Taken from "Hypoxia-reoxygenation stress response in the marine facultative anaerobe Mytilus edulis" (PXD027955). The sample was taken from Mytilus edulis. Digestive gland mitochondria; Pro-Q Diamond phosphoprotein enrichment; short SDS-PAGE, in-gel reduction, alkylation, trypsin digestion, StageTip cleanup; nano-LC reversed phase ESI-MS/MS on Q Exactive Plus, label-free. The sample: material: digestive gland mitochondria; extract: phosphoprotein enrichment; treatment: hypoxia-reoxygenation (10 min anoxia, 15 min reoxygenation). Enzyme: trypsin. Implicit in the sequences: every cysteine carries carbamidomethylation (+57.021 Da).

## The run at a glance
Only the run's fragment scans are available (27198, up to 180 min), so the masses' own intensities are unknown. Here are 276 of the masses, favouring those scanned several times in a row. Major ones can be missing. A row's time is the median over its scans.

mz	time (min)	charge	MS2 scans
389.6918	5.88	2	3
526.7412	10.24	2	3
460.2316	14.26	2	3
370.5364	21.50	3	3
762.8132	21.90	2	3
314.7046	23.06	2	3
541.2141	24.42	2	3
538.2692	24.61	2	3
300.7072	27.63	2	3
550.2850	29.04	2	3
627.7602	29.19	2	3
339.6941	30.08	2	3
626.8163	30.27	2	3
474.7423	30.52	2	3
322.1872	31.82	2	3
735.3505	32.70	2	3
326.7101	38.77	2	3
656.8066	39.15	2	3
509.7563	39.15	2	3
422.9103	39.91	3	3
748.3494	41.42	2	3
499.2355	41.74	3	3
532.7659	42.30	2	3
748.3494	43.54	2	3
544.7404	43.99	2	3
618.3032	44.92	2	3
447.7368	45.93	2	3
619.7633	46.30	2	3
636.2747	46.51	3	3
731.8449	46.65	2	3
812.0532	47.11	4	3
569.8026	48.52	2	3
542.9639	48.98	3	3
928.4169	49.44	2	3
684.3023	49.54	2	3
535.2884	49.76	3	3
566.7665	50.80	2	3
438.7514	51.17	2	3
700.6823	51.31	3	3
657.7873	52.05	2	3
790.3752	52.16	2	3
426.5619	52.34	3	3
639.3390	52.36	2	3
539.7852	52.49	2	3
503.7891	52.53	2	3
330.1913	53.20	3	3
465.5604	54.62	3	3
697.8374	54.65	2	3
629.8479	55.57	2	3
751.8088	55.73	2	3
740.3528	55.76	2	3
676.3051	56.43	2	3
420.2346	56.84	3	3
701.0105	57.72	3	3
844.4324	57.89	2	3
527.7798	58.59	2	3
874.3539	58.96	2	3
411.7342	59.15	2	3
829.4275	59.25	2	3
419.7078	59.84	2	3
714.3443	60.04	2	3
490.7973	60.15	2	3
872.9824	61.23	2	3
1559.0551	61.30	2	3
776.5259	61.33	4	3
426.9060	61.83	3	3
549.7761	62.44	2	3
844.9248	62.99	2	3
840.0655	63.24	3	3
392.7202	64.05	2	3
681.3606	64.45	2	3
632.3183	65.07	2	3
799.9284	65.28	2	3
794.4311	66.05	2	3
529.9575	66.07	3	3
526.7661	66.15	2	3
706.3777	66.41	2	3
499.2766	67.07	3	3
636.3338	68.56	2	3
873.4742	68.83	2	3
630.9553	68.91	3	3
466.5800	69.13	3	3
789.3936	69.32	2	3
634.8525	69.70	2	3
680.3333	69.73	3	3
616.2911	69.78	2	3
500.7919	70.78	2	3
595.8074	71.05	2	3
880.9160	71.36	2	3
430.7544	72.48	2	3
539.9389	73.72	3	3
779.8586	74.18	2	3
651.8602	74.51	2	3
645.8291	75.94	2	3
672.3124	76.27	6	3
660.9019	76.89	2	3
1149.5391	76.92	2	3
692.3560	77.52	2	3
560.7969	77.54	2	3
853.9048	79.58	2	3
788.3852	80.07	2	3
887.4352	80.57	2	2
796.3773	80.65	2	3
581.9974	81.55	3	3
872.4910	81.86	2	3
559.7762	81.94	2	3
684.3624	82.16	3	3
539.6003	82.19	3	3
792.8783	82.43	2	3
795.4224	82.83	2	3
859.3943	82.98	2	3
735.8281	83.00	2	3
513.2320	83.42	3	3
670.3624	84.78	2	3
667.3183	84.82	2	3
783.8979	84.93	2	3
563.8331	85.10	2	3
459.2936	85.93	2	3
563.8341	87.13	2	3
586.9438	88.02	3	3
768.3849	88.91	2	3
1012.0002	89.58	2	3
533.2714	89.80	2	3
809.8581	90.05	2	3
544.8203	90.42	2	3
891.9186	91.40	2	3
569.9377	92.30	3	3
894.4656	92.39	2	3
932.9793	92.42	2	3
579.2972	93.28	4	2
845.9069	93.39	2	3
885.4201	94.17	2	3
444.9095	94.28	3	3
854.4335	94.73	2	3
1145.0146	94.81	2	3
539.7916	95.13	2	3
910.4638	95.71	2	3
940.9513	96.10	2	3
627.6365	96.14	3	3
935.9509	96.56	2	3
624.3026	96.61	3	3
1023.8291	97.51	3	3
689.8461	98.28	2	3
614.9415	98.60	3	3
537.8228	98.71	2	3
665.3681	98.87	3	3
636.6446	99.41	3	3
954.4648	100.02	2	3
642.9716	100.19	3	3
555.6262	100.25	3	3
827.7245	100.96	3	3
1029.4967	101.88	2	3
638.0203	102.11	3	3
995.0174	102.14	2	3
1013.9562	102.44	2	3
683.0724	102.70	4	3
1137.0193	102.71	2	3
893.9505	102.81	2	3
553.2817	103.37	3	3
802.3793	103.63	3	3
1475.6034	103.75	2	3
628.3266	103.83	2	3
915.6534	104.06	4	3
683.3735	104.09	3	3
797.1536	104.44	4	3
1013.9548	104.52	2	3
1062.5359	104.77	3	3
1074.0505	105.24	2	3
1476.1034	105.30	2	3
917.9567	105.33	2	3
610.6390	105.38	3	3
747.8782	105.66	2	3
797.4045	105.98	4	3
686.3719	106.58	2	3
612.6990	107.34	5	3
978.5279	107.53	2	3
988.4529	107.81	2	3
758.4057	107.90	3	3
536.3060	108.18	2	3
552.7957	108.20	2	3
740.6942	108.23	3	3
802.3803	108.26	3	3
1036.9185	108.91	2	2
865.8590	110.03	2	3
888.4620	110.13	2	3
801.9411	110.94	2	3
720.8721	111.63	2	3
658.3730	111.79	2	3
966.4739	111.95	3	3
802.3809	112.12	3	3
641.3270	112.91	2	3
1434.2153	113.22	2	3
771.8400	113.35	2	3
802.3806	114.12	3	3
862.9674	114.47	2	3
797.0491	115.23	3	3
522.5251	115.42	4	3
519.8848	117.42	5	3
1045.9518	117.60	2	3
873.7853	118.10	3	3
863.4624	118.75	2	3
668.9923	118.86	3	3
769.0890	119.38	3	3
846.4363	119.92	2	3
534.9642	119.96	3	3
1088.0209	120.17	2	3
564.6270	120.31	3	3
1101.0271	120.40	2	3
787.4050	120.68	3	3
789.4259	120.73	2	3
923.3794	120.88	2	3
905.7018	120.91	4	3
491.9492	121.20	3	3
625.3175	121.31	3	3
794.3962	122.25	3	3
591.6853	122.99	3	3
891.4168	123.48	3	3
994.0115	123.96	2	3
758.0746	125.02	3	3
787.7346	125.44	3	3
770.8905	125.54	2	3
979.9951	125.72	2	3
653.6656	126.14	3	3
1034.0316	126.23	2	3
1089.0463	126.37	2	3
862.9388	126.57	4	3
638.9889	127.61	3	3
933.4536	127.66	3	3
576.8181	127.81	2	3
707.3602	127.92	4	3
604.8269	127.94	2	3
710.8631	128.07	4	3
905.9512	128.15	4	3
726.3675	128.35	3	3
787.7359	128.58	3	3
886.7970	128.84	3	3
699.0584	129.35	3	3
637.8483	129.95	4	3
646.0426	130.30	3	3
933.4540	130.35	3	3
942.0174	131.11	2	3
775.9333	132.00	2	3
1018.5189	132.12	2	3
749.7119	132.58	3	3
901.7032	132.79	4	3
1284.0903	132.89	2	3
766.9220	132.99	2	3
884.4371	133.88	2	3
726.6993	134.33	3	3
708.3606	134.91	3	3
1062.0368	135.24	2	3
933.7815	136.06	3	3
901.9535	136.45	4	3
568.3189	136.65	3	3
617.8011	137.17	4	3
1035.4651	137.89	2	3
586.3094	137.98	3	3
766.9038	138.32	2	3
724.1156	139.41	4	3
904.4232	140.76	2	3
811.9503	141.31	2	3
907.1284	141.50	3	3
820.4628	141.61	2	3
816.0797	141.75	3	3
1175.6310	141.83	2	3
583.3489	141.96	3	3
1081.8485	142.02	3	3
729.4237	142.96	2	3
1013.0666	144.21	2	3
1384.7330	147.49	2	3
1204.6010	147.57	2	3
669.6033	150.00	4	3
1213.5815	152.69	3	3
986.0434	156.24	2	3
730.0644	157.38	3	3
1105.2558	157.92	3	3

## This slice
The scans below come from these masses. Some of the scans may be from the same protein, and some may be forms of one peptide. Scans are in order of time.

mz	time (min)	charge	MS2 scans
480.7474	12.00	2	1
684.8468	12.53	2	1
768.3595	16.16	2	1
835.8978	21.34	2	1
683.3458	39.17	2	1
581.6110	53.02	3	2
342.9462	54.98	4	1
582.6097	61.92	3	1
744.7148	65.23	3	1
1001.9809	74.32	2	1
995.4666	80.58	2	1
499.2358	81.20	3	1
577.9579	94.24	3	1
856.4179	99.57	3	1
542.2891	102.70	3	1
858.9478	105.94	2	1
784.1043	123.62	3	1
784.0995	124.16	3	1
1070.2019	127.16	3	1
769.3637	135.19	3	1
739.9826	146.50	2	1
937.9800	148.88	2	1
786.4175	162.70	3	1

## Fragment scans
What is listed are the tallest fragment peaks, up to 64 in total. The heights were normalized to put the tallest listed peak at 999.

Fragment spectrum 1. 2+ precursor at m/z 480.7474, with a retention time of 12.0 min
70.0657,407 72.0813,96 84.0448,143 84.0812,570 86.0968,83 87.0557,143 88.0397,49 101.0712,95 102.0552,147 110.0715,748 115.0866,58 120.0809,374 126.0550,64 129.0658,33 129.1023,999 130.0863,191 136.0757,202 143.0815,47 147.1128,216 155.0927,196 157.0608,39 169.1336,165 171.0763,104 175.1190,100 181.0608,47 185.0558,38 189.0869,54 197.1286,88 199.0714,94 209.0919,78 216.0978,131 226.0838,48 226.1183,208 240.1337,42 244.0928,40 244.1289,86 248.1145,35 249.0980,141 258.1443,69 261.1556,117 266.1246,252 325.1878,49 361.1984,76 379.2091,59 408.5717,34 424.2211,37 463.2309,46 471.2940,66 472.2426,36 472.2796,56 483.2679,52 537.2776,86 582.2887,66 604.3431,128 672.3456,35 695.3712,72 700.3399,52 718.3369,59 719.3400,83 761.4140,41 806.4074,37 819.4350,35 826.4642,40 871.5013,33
Ions assigned:
  84.0448 imm(Q-NH3)
  84.0812 imm(K-NH3)
  86.0968 imm(L/I)
  87.0557 imm(N)
  101.0712 imm(Q)
  110.0715 imm(H)
  129.1023 y(1)-H2O
  130.0863 y(1)-NH3
  136.0757 imm(Y)
  147.1128 y(1)
  244.1289 y(2)-NH3
  248.1145 b(2)-H2O
  249.0980 b(2)-NH3
  261.1556 y(2)
  266.1246 b(2)
  361.1984 b(3)-H2O
  379.2091 b(3)
  424.2211 y(3)
  463.2309 b(4)-NH3
  537.2776 b(5)
  582.2887 y(5)
  672.3456 a(6)
  695.3712 y(6)
  700.3399 b(6)
  806.4074 y(7)-NH3
Rank 1: HQITGYNK
Conf.: 0.99

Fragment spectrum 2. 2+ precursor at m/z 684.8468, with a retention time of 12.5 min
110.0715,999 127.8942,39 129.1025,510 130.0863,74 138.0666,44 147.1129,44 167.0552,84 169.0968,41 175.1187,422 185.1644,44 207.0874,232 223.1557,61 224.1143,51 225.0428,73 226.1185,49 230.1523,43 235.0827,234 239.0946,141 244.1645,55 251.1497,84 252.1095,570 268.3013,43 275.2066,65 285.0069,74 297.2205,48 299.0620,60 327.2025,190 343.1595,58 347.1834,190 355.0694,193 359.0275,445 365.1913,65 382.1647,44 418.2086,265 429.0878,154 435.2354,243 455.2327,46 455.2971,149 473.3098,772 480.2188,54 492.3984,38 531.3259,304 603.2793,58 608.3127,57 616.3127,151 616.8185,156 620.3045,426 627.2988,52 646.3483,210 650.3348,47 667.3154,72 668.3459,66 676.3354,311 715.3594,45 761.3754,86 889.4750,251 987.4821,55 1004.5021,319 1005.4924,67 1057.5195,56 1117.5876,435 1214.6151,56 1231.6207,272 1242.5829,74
Ions assigned:
  110.0715 imm(H)
  175.1187 y(1)
  224.1143 a(2)
  235.0827 b(2)-NH3
  252.1095 b(2)
  343.1595 int(NLD)
  347.1834 b(3)-H2O
  365.1913 b(3)
  480.2188 b(4)
  531.3259 y(4)
  608.3127 b(5)
  616.3127 y(10)^2
  616.8185 y(10)^2 isotope
  646.3483 y(5)
  676.3354 precursor-NH3^2
  761.3754 y(6)
  889.4750 y(7)
  987.4821 y(8)-NH3
  1004.5021 y(8)
  1117.5876 y(9)
  1214.6151 y(10)-NH3
  1231.6207 y(10)
Rank 1: HNLDKDDKIDR
Conf.: 0.99

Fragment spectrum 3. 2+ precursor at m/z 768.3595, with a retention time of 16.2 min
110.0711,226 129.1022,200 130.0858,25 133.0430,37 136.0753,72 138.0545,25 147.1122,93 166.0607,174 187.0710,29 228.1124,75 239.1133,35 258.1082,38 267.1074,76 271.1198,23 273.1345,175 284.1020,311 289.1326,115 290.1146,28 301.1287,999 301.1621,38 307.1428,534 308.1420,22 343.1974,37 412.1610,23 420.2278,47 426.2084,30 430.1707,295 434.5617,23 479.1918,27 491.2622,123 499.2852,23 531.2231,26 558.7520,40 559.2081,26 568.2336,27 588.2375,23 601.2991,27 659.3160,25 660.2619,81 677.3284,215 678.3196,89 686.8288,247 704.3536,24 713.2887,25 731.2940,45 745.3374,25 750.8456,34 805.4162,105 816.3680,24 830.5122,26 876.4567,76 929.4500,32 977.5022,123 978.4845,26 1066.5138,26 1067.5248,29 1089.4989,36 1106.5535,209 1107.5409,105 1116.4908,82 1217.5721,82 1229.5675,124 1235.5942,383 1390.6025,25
Ions assigned:
  110.0711 imm(H)
  129.1022 y(1)-H2O
  130.0858 y(1)-NH3
  133.0430 imm(C(cam))
  136.0753 imm(Y)
  147.1122 y(1)
  187.0710 int(GE)
  239.1133 int(HE-CO)
  258.1082 int(GEA)
  267.1074 int(HE)
  273.1345 a(2)
  289.1326 y(2)-H2O
  290.1146 y(2)-NH3
  301.1287 b(2)
  307.1428 y(2)
  412.1610 b(3)-H2O
  420.2278 y(3)
  430.1707 b(3)
  491.2622 y(4)
  558.7520 b(10)^2
  559.2081 b(4)
  659.3160 y(6)-H2O
  660.2619 b(5)
  677.3284 y(6)
  678.3196 y(12)-NH3^2
  686.8288 y(12)^2
  713.2887 b(6)-H2O
  731.2940 b(6)
  805.4162 y(7)
  876.4567 y(8)
  977.5022 y(9)
  1106.5535 y(10)
  1116.4908 b(10)
  1217.5721 y(11)-H2O
  1229.5675 b(11)
  1235.5942 y(11)
Rank 1: YHEETAKGEAICK
Conf.: 0.99

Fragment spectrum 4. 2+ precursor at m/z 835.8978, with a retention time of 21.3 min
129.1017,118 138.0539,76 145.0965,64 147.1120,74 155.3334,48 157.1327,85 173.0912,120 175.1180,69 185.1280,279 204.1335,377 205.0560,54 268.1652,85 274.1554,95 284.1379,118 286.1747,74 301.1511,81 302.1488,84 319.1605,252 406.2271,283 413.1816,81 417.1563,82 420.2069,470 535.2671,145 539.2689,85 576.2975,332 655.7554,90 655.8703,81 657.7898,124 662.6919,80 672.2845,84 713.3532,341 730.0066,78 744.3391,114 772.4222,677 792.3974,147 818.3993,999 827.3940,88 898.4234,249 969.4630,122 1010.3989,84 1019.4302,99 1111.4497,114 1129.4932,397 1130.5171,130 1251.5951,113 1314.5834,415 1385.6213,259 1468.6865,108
Ions assigned:
  129.1017 y(1)-H2O
  145.0965 int(AT-CO)
  147.1120 y(1)
  157.1327 a(2)
  173.0912 int(AT)
  185.1280 b(2)
  204.1335 y(2)
  268.1652 b(3)-H2O
  286.1747 b(3)
  301.1511 y(3)-H2O
  319.1605 y(3)
  417.1563 int(AGQC)
  420.2069 y(4)
  576.2975 y(6)
  657.7898 y(13)^2
  713.3532 y(7)
  827.3940 precursor-NH3^2
  898.4234 y(9)
  969.4630 y(10)
  1129.4932 y(11)
  1251.5951 b(13)
  1314.5834 y(13)
  1385.6213 y(14)
Rank 1: IATAGQCAGQHGVTN[+0.9840]GK
Conf.: 0.99

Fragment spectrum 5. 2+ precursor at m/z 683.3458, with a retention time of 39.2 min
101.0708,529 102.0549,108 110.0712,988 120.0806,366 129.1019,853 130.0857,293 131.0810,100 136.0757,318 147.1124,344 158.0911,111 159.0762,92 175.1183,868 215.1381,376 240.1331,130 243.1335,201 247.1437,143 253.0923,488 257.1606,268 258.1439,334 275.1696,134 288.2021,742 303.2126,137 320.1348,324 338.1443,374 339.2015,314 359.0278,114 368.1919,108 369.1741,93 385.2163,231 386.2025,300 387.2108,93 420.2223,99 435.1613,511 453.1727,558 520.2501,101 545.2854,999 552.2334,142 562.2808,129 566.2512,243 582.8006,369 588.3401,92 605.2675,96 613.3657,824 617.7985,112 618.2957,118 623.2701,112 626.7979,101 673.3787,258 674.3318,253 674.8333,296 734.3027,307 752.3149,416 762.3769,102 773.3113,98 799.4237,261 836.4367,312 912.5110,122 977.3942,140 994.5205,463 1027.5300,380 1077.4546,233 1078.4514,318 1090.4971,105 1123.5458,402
Ions assigned:
  101.0708 imm(Q)
  102.0549 a(1)
  110.0712 imm(H)
  129.1019 y(1)-H2O
  130.0857 y(1)-NH3
  147.1124 y(1)
  253.0923 int(HD)
  257.1606 y(2)-H2O
  258.1439 y(2)-NH3
  275.1696 y(2)
  320.1348 b(3)-H2O
  338.1443 b(3)
  339.2015 int(PLQ)
  385.2163 y(3)-H2O
  386.2025 y(3)-NH3
  435.1613 b(4)-H2O
  453.1727 b(4)
  566.2512 b(5)
  582.8006 y(10)^2
  605.2675 b(6)-H2O
  613.3657 y(5)
  623.2701 b(6)
  674.3318 precursor-NH3^2
  674.8333 precursor-NH3^2 isotope
  734.3027 b(7)-H2O
  752.3149 b(7)
  799.4237 y(7)
  912.5110 y(8)
  1027.5300 y(9)
  1090.4971 b(10)
Rank 1: EAHDIGEPLQQK selected as M+1
Conf.: 0.99

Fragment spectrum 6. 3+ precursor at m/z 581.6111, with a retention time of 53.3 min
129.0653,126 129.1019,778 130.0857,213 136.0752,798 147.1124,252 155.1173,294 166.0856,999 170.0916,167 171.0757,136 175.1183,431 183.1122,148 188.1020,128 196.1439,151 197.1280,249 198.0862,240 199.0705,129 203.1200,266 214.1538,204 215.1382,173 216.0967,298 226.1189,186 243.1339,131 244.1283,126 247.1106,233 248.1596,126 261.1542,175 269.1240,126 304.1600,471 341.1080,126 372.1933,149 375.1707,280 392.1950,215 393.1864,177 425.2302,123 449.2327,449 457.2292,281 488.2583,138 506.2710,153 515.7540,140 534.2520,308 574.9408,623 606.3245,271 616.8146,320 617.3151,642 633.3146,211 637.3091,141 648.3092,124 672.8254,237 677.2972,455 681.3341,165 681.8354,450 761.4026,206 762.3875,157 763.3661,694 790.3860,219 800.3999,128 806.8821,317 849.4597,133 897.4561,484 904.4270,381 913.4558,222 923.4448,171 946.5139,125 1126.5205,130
Ions assigned:
  129.1019 y(1)-H2O
  130.0857 y(1)-NH3
  147.1124 y(1)
  183.1122 b(2)-CH4SO
  244.1283 y(2)-NH3
  247.1106 b(2)
  261.1542 y(2)
  372.1933 y(6)^2
  375.1707 b(3)
  392.1950 y(3)
  449.2327 y(8)^2
  488.2583 b(4)
  606.3245 y(5)
  800.3999 y(7)
  897.4561 y(8)
  1126.5205 y(11)
Rank 1: VM[+15.9949]QLEGGDPGHTIMNK
Conf.: 0.99

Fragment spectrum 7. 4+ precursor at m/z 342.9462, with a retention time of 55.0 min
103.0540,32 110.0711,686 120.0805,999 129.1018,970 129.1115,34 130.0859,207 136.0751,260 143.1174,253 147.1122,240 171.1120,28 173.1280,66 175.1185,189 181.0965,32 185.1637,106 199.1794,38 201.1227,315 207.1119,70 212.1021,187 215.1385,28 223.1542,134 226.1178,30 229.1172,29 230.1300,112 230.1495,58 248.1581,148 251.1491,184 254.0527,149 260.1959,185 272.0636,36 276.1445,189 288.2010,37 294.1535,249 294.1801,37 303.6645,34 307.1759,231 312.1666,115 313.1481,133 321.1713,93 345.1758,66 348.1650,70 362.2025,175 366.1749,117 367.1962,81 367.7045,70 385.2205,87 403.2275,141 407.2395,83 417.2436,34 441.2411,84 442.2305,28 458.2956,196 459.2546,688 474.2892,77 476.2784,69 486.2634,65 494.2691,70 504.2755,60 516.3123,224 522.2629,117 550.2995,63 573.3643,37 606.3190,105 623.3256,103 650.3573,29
Ions assigned:
  110.0711 imm(H)
  120.0805 imm(F)
  129.1018 y(1)-H2O
  130.0859 y(1)-NH3
  143.1174 a(2)
  147.1122 y(1)
  171.1120 b(2)
  201.1227 int(LD-CO)
  212.1021 int(PN)
  223.1542 int(HL-CO)
  229.1172 int(LD)
  230.1300 y(4)^2
  230.1495 y(2)-H2O
  248.1581 y(2)
  251.1491 int(HL)
  294.1535 int(GVH)
  303.6645 y(5)^2
  313.1481 int(PNT)
  345.1758 y(3)-NH3
  362.2025 y(3)
  366.1749 int(HLD)
  367.1962 y(9)^3
  407.2395 b(4)
  441.2411 y(4)-H2O
  442.2305 y(4)-NH3
  459.2546 y(4)
  494.2691 int(HLDK)
  504.2755 int(LDKF)
  550.2995 y(9)^2
  606.3190 y(5)
Rank 1: IGVHLDKFPNTK
Conf.: 0.99

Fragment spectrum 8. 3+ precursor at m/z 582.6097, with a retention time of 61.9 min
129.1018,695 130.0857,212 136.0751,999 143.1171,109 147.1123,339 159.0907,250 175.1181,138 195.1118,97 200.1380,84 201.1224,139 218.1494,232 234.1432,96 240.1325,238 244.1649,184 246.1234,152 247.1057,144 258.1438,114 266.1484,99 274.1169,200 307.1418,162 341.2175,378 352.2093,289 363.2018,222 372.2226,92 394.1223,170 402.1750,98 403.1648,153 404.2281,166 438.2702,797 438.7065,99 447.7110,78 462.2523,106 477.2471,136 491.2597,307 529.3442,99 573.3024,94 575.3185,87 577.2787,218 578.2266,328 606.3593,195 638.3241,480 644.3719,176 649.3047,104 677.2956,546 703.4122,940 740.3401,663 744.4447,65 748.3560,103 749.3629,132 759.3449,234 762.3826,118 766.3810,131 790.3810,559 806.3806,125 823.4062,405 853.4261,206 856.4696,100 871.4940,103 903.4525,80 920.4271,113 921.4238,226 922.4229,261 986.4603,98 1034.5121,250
Ions assigned:
  129.1018 b(2)^2
  130.0857 y(1)-NH3
  136.0751 imm(Y)
  147.1123 y(1)
  159.0907 imm(W)
  200.1380 y(2)-H2O
  201.1224 y(2)-NH3
  218.1494 y(2)
  307.1418 b(5)-NH3^2
  372.2226 b(3)
  404.2281 y(3)
  491.2597 y(4)
  638.3241 y(5)
  749.3629 y(6)-NH3
  759.3449 b(6)
  766.3810 y(6)
  806.3806 y(7)-NH3
  823.4062 y(7)
  986.4603 y(8)
Rank 1: KKDEEEYGQFSWAK selected as M+1
Conf.: 0.99

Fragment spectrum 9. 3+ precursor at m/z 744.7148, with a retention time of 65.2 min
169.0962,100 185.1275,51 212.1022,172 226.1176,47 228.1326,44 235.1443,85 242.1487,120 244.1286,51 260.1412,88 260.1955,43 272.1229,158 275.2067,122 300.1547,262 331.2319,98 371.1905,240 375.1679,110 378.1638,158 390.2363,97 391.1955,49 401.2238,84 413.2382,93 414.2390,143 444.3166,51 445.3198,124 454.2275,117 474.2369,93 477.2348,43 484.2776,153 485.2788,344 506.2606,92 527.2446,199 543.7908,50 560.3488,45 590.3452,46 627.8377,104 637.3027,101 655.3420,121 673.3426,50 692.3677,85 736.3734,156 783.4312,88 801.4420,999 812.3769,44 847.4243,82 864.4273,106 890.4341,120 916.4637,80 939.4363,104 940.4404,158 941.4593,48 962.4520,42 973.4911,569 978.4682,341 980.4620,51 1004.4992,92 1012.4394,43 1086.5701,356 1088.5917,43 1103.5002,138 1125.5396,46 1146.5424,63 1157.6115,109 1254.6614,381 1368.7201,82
Ions assigned:
  169.0962 int(PA)
  185.1275 int(AL)
  212.1022 int(NP)
  228.1326 int(VQ)
  242.1487 int(ALG)
  244.1286 int(KD)
  260.1412 b(2)
  275.2067 y(2)
  375.1679 b(3)
  378.1638 int(DVY)
  390.2363 y(3)
  391.1955 int(YVQ)
  401.2238 y(7)^2
  454.2275 int(PALGD)
  474.2369 b(4)
  477.2348 int(DVYV)
  506.2606 int(KDVY)
  527.2446 int(PNSLD)
  543.7908 y(10)^2
  590.3452 y(5)
  627.8377 y(12)^2
  637.3027 b(5)
  655.3420 int(PNSLDK)
  736.3734 b(6)
  783.4312 y(7)-H2O
  801.4420 y(7)
  864.4273 b(7)
  916.4637 y(8)
  973.4911 y(9)
  978.4682 b(8)
  1086.5701 y(10)
  1146.5424 b(10)
  1157.6115 y(11)
  1254.6614 y(12)
  1368.7201 y(13)
Rank 1: MKDVYVQNPALGDPNSLDKK
Conf.: 0.99

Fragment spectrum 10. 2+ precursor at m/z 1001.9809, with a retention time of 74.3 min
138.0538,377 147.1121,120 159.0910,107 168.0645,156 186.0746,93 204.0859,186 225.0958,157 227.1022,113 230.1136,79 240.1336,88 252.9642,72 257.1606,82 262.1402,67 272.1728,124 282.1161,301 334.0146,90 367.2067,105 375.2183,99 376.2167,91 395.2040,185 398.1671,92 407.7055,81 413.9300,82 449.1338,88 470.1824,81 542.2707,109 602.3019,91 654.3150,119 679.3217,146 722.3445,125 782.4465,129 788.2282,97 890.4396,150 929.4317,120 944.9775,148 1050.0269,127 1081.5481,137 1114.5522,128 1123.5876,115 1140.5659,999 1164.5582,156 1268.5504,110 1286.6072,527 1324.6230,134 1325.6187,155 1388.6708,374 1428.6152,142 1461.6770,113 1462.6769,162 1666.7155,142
Ions assigned:
  147.1121 y(1)
  225.0958 b(2)
  262.1402 y(2)
  282.1161 b(3)
  367.2067 a(4)
  375.2183 y(3)
  395.2040 b(4)
  542.2707 b(5)
  654.3150 y(14)-NH3^2
  679.3217 b(6)
  722.3445 y(15)-H2O^2
  1081.5481 y(11)
  1324.6230 y(14)
  1325.6187 y(14) isotope
  1461.6770 y(15)
  1462.6769 y(15) isotope
Rank 1: SHGIFHGADFGTGSTGVLDK
Conf.: 0.90

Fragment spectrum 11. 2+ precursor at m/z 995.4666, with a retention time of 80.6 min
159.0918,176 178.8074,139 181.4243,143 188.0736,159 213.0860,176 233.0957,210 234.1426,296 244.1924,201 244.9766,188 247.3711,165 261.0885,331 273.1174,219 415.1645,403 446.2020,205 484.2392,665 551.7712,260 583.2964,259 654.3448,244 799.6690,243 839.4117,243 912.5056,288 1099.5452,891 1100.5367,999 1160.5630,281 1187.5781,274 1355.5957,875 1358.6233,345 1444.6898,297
Ions assigned:
  233.0957 a(2)
  234.1426 y(2)
  261.0885 b(2)
  415.1645 b(4)-H2O
  446.2020 int(PYGQ)
  484.2392 y(4)
  654.3448 y(6)
  839.4117 y(8)
  1099.5452 y(10)
Rank 1: METALEQSPYGQAVSYSK selected as M+1
Conf.: 0.90

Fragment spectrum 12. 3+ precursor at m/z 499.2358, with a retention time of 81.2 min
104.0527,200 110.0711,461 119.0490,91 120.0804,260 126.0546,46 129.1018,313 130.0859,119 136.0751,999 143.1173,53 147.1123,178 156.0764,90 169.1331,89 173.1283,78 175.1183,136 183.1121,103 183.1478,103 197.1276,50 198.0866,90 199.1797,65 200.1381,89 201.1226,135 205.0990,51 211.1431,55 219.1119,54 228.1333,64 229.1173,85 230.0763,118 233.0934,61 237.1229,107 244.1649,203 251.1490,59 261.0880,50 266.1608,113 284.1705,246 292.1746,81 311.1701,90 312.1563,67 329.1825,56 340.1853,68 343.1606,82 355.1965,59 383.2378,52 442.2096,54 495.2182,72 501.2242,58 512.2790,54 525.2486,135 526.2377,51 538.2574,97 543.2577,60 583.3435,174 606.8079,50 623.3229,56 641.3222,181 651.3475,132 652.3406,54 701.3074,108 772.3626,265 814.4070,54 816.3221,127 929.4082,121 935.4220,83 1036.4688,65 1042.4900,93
Ions assigned:
  104.0527 imm(M)
  110.0711 imm(H)
  129.1018 y(1)-H2O
  130.0859 y(1)-NH3
  136.0751 imm(Y)
  147.1123 y(1)
  173.1283 int(SL-CO)
  183.1121 int(SL-H2O)
  198.0866 b(2)-H2O
  201.1226 int(SL)
  205.0990 int(MT-CO)
  229.1173 int(EV)
  233.0934 int(MT)
  261.0880 int(ME)
  266.1608 y(2)-H2O
  284.1705 y(2)
  311.1701 b(3)-H2O
  312.1563 b(3)-NH3
  329.1825 b(3)
  383.2378 y(3)
  442.2096 b(4)-H2O
  495.2182 int(EEVH)
  512.2790 y(4)
  543.2577 b(5)-H2O
  641.3222 y(5)
  772.3626 y(6)
  935.4220 y(7)
  1036.4688 y(8)
Rank 1: QSLMTYMEEVHK
Conf.: 0.99

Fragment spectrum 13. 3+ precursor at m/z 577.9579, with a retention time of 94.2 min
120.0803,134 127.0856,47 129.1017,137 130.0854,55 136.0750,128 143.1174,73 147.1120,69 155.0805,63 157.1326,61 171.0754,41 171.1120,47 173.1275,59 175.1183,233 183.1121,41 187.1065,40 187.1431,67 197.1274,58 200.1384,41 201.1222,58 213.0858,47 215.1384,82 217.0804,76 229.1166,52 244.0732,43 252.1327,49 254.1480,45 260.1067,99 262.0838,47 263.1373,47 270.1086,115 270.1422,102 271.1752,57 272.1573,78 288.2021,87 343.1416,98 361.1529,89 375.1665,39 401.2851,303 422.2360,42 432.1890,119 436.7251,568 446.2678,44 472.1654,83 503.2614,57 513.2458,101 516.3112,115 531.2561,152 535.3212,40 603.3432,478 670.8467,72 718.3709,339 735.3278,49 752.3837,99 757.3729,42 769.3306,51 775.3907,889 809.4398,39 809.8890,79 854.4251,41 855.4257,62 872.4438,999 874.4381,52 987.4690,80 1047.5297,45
Ions assigned:
  136.0750 imm(Y)
  175.1183 y(1)
  201.1222 a(2)
  229.1166 b(2)
  271.1752 y(2)-NH3
  288.2021 y(2)
  446.2678 y(4)
  670.8467 y(11)^2
  752.3837 y(12)^2
  809.8890 y(13)^2
  1047.5297 y(9)
Rank 1: IDYHRPLEMMSALR
Conf.: 0.90

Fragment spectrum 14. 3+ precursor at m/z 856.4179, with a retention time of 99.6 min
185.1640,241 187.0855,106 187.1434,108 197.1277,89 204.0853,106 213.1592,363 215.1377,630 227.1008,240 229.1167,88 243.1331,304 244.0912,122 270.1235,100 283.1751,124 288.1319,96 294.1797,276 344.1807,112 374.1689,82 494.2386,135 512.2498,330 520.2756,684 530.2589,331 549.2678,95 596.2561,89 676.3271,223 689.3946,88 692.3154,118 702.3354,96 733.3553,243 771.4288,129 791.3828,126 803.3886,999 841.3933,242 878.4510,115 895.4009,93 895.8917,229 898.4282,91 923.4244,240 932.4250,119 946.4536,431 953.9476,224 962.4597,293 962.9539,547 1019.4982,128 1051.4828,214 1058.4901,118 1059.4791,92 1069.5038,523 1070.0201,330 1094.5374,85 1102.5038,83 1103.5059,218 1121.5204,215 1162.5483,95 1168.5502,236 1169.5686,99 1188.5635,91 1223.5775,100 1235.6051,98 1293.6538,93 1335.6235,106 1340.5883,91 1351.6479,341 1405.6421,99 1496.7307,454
Ions assigned:
  215.1377 a(2)
  227.1008 int(EP)
  243.1331 b(2)
  270.1235 int(WT-H2O)
  283.1751 int(PGK)
  288.1319 int(WT)
  294.1797 y(2)
  344.1807 int(TIE)
  374.1689 int(PEF)
  512.2498 b(4)-H2O
  520.2756 y(4)
  530.2589 b(4)
  676.3271 y(12)^2
  733.3553 y(13)^2
  803.3886 y(7)
  841.3933 y(15)^2
  932.4250 y(8)
  953.9476 y(17)-NH3^2
  962.4597 y(17)^2
  962.9539 y(17)^2 isotope
  1051.4828 y(9)-H2O
  1069.5038 y(9)
  1162.5483 y(20)^2
  1351.6479 y(12)
Rank 1: ELWTIEITDNPGKHEPGEPEFK selected as M+1
Conf.: 0.75
Other contenders: ELWTIEITDN[+0.9840]PGKHEPGEPEFK, probability 0.25
A deamidated peptide is hard to tell from a heavier isotope of the unmodified one.

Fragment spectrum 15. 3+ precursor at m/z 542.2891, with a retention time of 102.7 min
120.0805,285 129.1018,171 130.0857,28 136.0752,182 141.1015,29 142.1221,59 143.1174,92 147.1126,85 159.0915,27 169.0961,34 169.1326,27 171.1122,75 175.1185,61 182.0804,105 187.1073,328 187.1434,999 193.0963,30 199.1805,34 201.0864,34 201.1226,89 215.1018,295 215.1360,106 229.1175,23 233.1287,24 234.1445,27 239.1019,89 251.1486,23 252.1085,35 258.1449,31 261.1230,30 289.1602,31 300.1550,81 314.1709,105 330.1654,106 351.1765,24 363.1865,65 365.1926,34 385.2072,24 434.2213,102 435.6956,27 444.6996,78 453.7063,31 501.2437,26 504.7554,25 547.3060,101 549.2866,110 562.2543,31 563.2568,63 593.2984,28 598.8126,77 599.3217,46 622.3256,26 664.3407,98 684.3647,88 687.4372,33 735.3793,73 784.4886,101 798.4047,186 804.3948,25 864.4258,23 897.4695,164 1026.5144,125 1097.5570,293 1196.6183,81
Ions assigned:
  129.1018 y(1)-H2O
  130.0857 y(1)-NH3
  143.1174 int(VA-CO)
  147.1126 y(1)
  171.1122 int(VA)
  187.1073 int(DV-CO)
  187.1434 a(2)
  201.0864 int(AE)
  201.1226 int(ID-CO)
  215.1018 int(DV)
  215.1360 b(2)
  229.1175 int(ID)
  251.1486 int(HL)
  252.1085 int(NH)
  258.1449 y(2)-H2O
  300.1550 int(VAE)
  314.1709 int(DVV)
  330.1654 b(3)
  351.1765 int(VNH)
  363.1865 y(3)
  365.1926 int(NHL)
  385.2072 int(DVVA)
  434.2213 y(4)
  504.7554 y(9)-H2O^2
  547.3060 y(5)
  549.2866 y(10)^2
  598.8126 y(11)^2
  684.3647 y(6)
  798.4047 y(7)
  897.4695 y(8)
  1026.5144 y(9)
  1097.5570 y(10)
  1196.6183 y(11)
Rank 1: TIDVVAEVNHLASEK
Conf.: 0.99

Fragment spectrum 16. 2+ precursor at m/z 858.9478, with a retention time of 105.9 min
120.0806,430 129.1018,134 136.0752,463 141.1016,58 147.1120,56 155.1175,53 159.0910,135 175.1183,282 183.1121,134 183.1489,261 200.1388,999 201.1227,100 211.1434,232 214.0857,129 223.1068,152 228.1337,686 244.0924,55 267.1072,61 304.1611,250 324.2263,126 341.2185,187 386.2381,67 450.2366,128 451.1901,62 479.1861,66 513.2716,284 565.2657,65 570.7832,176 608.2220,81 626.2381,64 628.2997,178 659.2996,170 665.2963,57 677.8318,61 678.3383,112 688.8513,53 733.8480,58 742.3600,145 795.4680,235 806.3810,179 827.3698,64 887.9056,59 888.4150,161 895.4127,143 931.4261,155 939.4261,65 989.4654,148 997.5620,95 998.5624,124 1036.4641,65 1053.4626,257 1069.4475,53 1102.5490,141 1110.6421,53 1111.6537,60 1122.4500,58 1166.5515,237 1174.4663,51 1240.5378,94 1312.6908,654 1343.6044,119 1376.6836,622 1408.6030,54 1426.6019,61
Ions assigned:
  129.1018 y(1)-H2O
  147.1120 y(1)
  200.1388 a(2)
  228.1337 b(2)
  324.2263 int(IIP)
  341.2185 b(3)
  386.2381 y(4)-CH4SO
  450.2366 y(4)
  565.2657 y(5)
  678.3383 y(6)
  688.8513 y(12)^2
  939.4261 y(8)
  989.4654 y(9)-CH4SO
  1053.4626 y(9)
  1102.5490 y(10)-CH4SO
  1166.5515 y(10)
  1312.6908 y(12)-CH4SO
  1376.6836 y(12)
Rank 1: NIIPIINTCIDGM[+15.9949]VK
Conf.: 0.90

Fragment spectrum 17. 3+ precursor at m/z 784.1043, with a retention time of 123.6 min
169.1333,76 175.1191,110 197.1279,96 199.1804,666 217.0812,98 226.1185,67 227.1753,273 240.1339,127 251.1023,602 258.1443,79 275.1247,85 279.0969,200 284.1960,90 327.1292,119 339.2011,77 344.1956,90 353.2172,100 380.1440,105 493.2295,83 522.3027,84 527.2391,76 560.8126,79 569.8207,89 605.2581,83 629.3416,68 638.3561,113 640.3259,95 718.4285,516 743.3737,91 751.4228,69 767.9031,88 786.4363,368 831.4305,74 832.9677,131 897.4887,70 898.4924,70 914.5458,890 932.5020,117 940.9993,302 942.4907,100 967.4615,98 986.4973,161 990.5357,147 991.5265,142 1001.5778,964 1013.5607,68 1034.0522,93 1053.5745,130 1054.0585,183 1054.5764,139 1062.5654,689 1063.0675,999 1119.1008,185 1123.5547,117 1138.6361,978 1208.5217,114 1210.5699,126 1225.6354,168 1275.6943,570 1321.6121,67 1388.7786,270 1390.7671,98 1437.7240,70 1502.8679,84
Ions assigned:
  169.1333 int(PV-CO)
  175.1191 y(1)
  197.1279 int(PV)
  199.1804 a(2)
  217.0812 int(SE)
  227.1753 b(2)
  240.1339 int(LGS-H2O)
  258.1443 int(LGS)
  275.1247 int(HH)
  284.1960 b(3)
  344.1956 int(PVF)
  353.2172 b(4)-H2O
  380.1440 int(SEY)
  522.3027 y(4)
  560.8126 y(10)-H2O^2
  569.8207 y(10)^2
  629.3416 y(11)-H2O^2
  638.3561 y(11)^2
  718.4285 y(6)
  831.4305 b(8)-H2O
  832.9677 y(14)^2
  897.4887 y(15)^2
  914.5458 y(8)
  940.9993 y(16)^2
  990.5357 y(17)^2
  1001.5778 y(9)
  1034.0522 y(18)^2
  1054.0585 y(19)-NH3^2
  1062.5654 y(19)^2
  1063.0675 y(19)^2 isotope
  1119.1008 y(20)^2
  1138.6361 y(10)
  1275.6943 y(11)
  1388.7786 y(12)
Rank 1: ILGSVSEYILHHSPVPVFISR
Conf.: 0.99
Likely interfering peptide: DYLTDFSEHYASLGPPNPDNLPEDGKLK/4 at m/z 783.88, with b(2) 279.0969, b(4) 493.2295, y(7) 786.4363, y(9) 1013.5607, y(11) 1225.6354

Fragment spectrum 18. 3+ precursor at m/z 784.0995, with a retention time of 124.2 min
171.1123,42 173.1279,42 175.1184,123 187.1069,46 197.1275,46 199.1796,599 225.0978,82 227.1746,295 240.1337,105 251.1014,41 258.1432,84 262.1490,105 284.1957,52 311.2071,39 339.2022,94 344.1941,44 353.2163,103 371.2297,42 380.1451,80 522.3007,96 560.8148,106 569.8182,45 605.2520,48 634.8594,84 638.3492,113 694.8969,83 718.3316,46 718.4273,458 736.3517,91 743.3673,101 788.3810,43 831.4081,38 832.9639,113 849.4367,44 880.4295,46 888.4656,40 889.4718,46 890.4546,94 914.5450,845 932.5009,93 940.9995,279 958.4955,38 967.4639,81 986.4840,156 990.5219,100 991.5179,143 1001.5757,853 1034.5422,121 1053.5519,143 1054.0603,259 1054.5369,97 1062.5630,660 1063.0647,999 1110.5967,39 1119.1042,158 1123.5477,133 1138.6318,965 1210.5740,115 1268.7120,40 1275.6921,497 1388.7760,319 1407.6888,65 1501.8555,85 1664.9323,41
Same precursor as scan 17. The peaks in common include that scan's y(11), y(11)^2, y(12), y(14)^2, y(16)^2, y(17)^2, y(19)^2 and y(20)^2.
Ions assigned:
  171.1123 int(LG)
  175.1184 y(1)
  187.1069 int(SV)
  197.1275 int(PV)
  199.1796 a(2)
  225.0978 int(HS)
  227.1746 b(2)
  240.1337 int(LGS-H2O)
  258.1432 int(LGS)
  262.1490 y(2)
  284.1957 b(3)
  344.1941 int(PVF)
  353.2163 b(4)-H2O
  371.2297 b(4)
  380.1451 int(SEY)
  522.3007 y(4)
  560.8148 y(10)-H2O^2
  569.8182 y(10)^2
  638.3492 y(11)^2
  694.8969 y(12)^2
  718.4273 y(6)
  832.9639 y(14)^2
  849.4367 b(8)
  914.5450 y(8)
  932.5009 y(16)-NH3^2
  940.9995 y(16)^2
  990.5219 y(17)^2
  1001.5757 y(9)
  1053.5519 y(19)-H2O^2
  1054.0603 y(19)-NH3^2
  1062.5630 y(19)^2
  1063.0647 y(19)^2 isotope
  1110.5967 y(20)-NH3^2
  1119.1042 y(20)^2
  1138.6318 y(10)
  1275.6921 y(11)
  1388.7760 y(12)
  1501.8555 y(13)
  1664.9323 y(14)
Rank 1: ILGSVSEYILHHSPVPVFISR
Conf.: 0.99

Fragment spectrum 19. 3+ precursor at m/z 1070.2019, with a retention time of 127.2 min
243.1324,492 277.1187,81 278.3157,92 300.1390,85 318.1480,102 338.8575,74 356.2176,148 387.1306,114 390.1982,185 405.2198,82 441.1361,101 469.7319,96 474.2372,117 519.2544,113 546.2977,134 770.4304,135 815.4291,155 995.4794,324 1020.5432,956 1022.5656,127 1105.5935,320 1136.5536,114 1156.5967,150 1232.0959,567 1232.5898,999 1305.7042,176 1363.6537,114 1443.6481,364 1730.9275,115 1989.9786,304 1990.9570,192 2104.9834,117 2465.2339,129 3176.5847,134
Ions assigned:
  243.1324 b(2)
  356.2176 b(3)
  474.2372 int(PVYN)
  546.2977 y(5)
  995.4794 y(17)^2
  1020.5432 y(9)
  1232.0959 y(21)^2
  1232.5898 y(21)^2 isotope
  1989.9786 y(17)
Rank 1: LELEFLPVYNPNEEEKQDPTLYASNVR selected as M+1
Conf.: 0.55
Other contenders: another sequence or form, probability 0.45

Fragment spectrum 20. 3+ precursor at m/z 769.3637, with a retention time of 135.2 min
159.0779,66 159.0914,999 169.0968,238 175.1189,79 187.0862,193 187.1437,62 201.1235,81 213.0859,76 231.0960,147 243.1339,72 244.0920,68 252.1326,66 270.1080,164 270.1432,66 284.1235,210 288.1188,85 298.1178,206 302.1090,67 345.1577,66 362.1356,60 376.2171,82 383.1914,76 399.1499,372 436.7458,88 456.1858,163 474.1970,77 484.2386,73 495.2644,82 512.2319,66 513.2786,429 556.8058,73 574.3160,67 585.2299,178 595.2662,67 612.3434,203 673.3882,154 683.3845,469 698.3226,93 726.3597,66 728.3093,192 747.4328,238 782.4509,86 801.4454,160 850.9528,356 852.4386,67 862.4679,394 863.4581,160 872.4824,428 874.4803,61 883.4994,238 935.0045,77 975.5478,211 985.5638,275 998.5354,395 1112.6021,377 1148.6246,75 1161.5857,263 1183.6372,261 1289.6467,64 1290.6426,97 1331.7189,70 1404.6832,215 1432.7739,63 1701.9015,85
Ions assigned:
  159.0779 int(GT)
  159.0914 imm(W)
  201.1235 int(TV)
  213.0859 int(TE-H2O)
  231.0960 int(TE)
  243.1339 int(EL)
  244.0920 int(DQ)
  270.1080 int(GTE-H2O)
  288.1188 int(GTE)
  298.1178 b(2)-H2O
  345.1577 a(3)
  376.2171 y(3)
  456.1858 b(4)-H2O
  474.1970 b(4)
  495.2644 y(4)-H2O
  513.2786 y(4)
  585.2299 b(5)-H2O
  612.3434 y(5)
  683.3845 y(6)
  698.3226 b(6)-H2O
  782.4509 y(7)
  883.4994 y(8)
  998.5354 y(9)
  1161.5857 y(10)
  1289.6467 y(11)
  1290.6426 y(11) isotope
  1404.6832 y(12)
Rank 1: [+42.0106]-SWGTELWDQYDTVAVHTQK
Conf.: 0.99

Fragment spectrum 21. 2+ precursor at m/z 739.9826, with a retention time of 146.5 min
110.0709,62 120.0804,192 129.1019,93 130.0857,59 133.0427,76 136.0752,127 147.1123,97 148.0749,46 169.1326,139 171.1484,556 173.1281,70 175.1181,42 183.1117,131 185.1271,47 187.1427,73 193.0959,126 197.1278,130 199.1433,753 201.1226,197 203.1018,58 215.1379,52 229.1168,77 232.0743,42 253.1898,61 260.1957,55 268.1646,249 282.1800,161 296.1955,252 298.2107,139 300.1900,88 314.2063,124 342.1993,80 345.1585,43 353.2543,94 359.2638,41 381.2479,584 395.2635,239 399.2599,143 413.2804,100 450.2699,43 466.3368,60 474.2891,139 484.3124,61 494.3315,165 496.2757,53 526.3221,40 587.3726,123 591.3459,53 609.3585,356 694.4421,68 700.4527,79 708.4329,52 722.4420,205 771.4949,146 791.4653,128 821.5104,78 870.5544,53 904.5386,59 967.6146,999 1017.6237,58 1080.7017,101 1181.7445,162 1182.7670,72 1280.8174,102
Ions assigned:
  129.1019 y(1)-H2O
  130.0857 y(1)-NH3
  147.1123 y(1)
  169.1326 int(PV-CO)
  171.1484 a(2)
  173.1281 int(VT-CO)
  183.1117 int(VT-H2O)
  185.1271 int(AL)
  187.1427 int(TL-CO)
  197.1278 int(PV)
  199.1433 b(2)
  201.1226 int(VT)
  215.1379 int(TL)
  229.1168 int(ID)
  268.1646 int(PVA)
  282.1800 int(VVT-H2O)
  296.1955 int(VTL-H2O)
  298.2107 b(3)
  300.1900 int(VVT)
  314.2063 int(VTL)
  342.1993 int(LID)
  359.2638 y(3)
  381.2479 b(4)-H2O
  399.2599 b(4)
  474.2891 y(4)
  484.3124 y(9)^2
  494.3315 b(5)-H2O
  587.3726 y(5)
  609.3585 int(PVALID)
  700.4527 y(6)
  771.4949 y(7)
  870.5544 y(8)
  967.6146 y(9)
  1080.7017 y(10)
  1181.7445 y(11)
  1280.8174 y(12)
Rank 1: VVVTLPVALIDLVK
Conf.: 0.99

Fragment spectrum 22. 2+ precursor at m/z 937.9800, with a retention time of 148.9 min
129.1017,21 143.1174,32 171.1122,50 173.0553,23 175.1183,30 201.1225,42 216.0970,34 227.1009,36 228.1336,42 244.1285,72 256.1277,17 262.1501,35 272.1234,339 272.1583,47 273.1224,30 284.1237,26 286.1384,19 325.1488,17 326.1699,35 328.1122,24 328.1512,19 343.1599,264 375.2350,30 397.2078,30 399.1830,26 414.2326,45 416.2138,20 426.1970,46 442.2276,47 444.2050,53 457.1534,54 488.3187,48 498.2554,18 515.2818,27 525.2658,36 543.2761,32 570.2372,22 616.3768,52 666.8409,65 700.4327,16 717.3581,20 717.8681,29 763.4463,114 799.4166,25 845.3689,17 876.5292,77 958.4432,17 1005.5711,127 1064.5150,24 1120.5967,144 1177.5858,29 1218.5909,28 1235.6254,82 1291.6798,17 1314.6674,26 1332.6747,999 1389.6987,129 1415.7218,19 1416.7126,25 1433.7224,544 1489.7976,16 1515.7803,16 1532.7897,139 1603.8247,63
Ions assigned: none made
Rank 1: unidentified

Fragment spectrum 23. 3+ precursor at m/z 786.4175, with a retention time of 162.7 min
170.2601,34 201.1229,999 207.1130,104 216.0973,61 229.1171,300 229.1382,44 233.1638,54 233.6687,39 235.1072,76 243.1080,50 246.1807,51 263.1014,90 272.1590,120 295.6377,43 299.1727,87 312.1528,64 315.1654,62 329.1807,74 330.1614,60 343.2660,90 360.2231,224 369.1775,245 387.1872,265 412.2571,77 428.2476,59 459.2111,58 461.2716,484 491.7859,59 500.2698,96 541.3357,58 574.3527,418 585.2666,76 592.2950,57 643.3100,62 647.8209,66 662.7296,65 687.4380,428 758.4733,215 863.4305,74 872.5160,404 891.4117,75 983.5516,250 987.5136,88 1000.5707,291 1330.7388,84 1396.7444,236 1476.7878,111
Ions assigned:
  201.1229 a(2)
  207.1130 int(FS-CO)
  216.0973 int(TN)
  229.1171 b(2)
  235.1072 int(FS)
  243.1080 int(QN)
  246.1807 y(2)
  263.1014 int(FD)
  272.1590 int(ITG)
  299.1727 int(NAL)
  312.1528 b(3)-H2O
  315.1654 int(TNV)
  329.1807 int(LTN)
  330.1614 b(3)
  360.2231 y(3)
  369.1775 b(4)-H2O
  387.1872 b(4)
  428.2476 y(8)-NH3^2
  461.2716 y(4)
  491.7859 y(9)-H2O^2
  500.2698 b(5)
  574.3527 y(5)
  687.4380 y(6)
  758.4733 y(7)
  863.4305 b(8)-H2O
  872.5160 y(8)
  983.5516 y(9)-NH3
  1000.5707 y(9)
  1476.7878 y(13)
Rank 1: DITGLFSFFDTLQNALLTNVK
Conf.: 0.99

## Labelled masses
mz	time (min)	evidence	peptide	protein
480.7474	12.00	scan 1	HQITGYNK	CPD (A0A8S3RAL8)
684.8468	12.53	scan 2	HNLDKDDKIDR	Uncharacterized protein (A0A8S3SUQ1)
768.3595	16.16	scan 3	YHEETAKGEAICK	UspA domain-containing protein (A0A8S3UYX3)
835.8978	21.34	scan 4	IATAGQCAGQHGVTN[+0.9840]GK	CPD (A0A8S3RAL8)
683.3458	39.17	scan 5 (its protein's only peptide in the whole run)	EAHDIGEPLQQK selected as M+1	Cation efflux protein cytoplasmic domain-containing protein (A0A8S3QX51) (rests on one peptide)
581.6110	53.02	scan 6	VM[+15.9949]QLEGGDPGHTIMNK	UspA domain-containing protein (A0A8S3UYX3)
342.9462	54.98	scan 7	IGVHLDKFPNTK	Uncharacterized protein (A0A8S3SUQ1)
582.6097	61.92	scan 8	KKDEEEYGQFSWAK selected as M+1	FNBP1 (A0A8S3R946)
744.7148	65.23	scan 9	MKDVYVQNPALGDPNSLDKK	FNBP1 (A0A8S3R946)
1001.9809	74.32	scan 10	SHGIFHGADFGTGSTGVLDK	CPD (A0A8S3RAL8)
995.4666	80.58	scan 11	METALEQSPYGQAVSYSK selected as M+1	Uncharacterized protein (A0A8S3QZ54)
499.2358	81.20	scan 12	QSLMTYMEEVHK	CPD (A0A8S3RAL8)
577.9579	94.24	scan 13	IDYHRPLEMMSALR	CPD (A0A8S3RAL8)
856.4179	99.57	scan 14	ELWTIEITDNPGKHEPGEPEFK selected as M+1 (uncertain)	CPD (A0A8S3RAL8)
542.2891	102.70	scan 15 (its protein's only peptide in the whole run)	TIDVVAEVNHLASEK	Voltage-gated hydrogen channel 1 (A0A8S3TPU6) (rests on one peptide)
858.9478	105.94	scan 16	NIIPIINTCIDGM[+15.9949]VK	FNBP1 (A0A8S3R946)
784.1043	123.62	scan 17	ILGSVSEYILHHSPVPVFISR	UspA domain-containing protein (A0A8S3UYX3)
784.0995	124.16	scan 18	ILGSVSEYILHHSPVPVFISR	UspA domain-containing protein (A0A8S3UYX3)
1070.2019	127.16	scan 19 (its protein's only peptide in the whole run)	LELEFLPVYNPNEEEKQDPTLYASNVR selected as M+1 (uncertain)	Sulfhydryl light chain (A0A8S3PY01), if the peptide is right (rests on one peptide)
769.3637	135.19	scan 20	[+42.0106]-SWGTELWDQYDTVAVHTQK	FNBP1 (A0A8S3R946)
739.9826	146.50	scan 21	VVVTLPVALIDLVK	Uncharacterized protein (A0A8S3QZ54)
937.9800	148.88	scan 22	unknown	-
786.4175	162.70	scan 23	DITGLFSFFDTLQNALLTNVK	Uncharacterized protein (A0A8S3SUQ1)

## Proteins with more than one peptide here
- Scans 1, 4, 10, 12, 13 and 14: 6 peptides of CPD (MEDL_19224, A0A8S3RAL8). These scans cover residues 176-187, 356-377, 755-762, 882-901, 1028-1041 and 1139-1155 of its 1791 residues.
- Scans 2, 7 and 23: 3 peptides of Uncharacterized protein (MEDL_35610, A0A8S3SUQ1). These scans cover residues 345-356, 392-402 and 471-491 of its 578 residues.
- Scans 3, 6, 17 and 18: 3 peptides of UspA domain-containing protein (MEDL_60916, A0A8S3UYX3). These scans cover residues 70-82, 97-112 and 135-155 of its 156 residues.
- Scans 8, 9, 16 and 20: 4 peptides of FNBP1 (MEDL_18823, A0A8S3R946). These scans cover residues 2-20, 57-70, 239-253 and 381-400 of its 572 residues.
- Scans 11 and 21: 2 peptides of Uncharacterized protein (MEDL_16625, A0A8S3QZ54). These scans cover residues 540-553 and 559-576 of its 766 residues.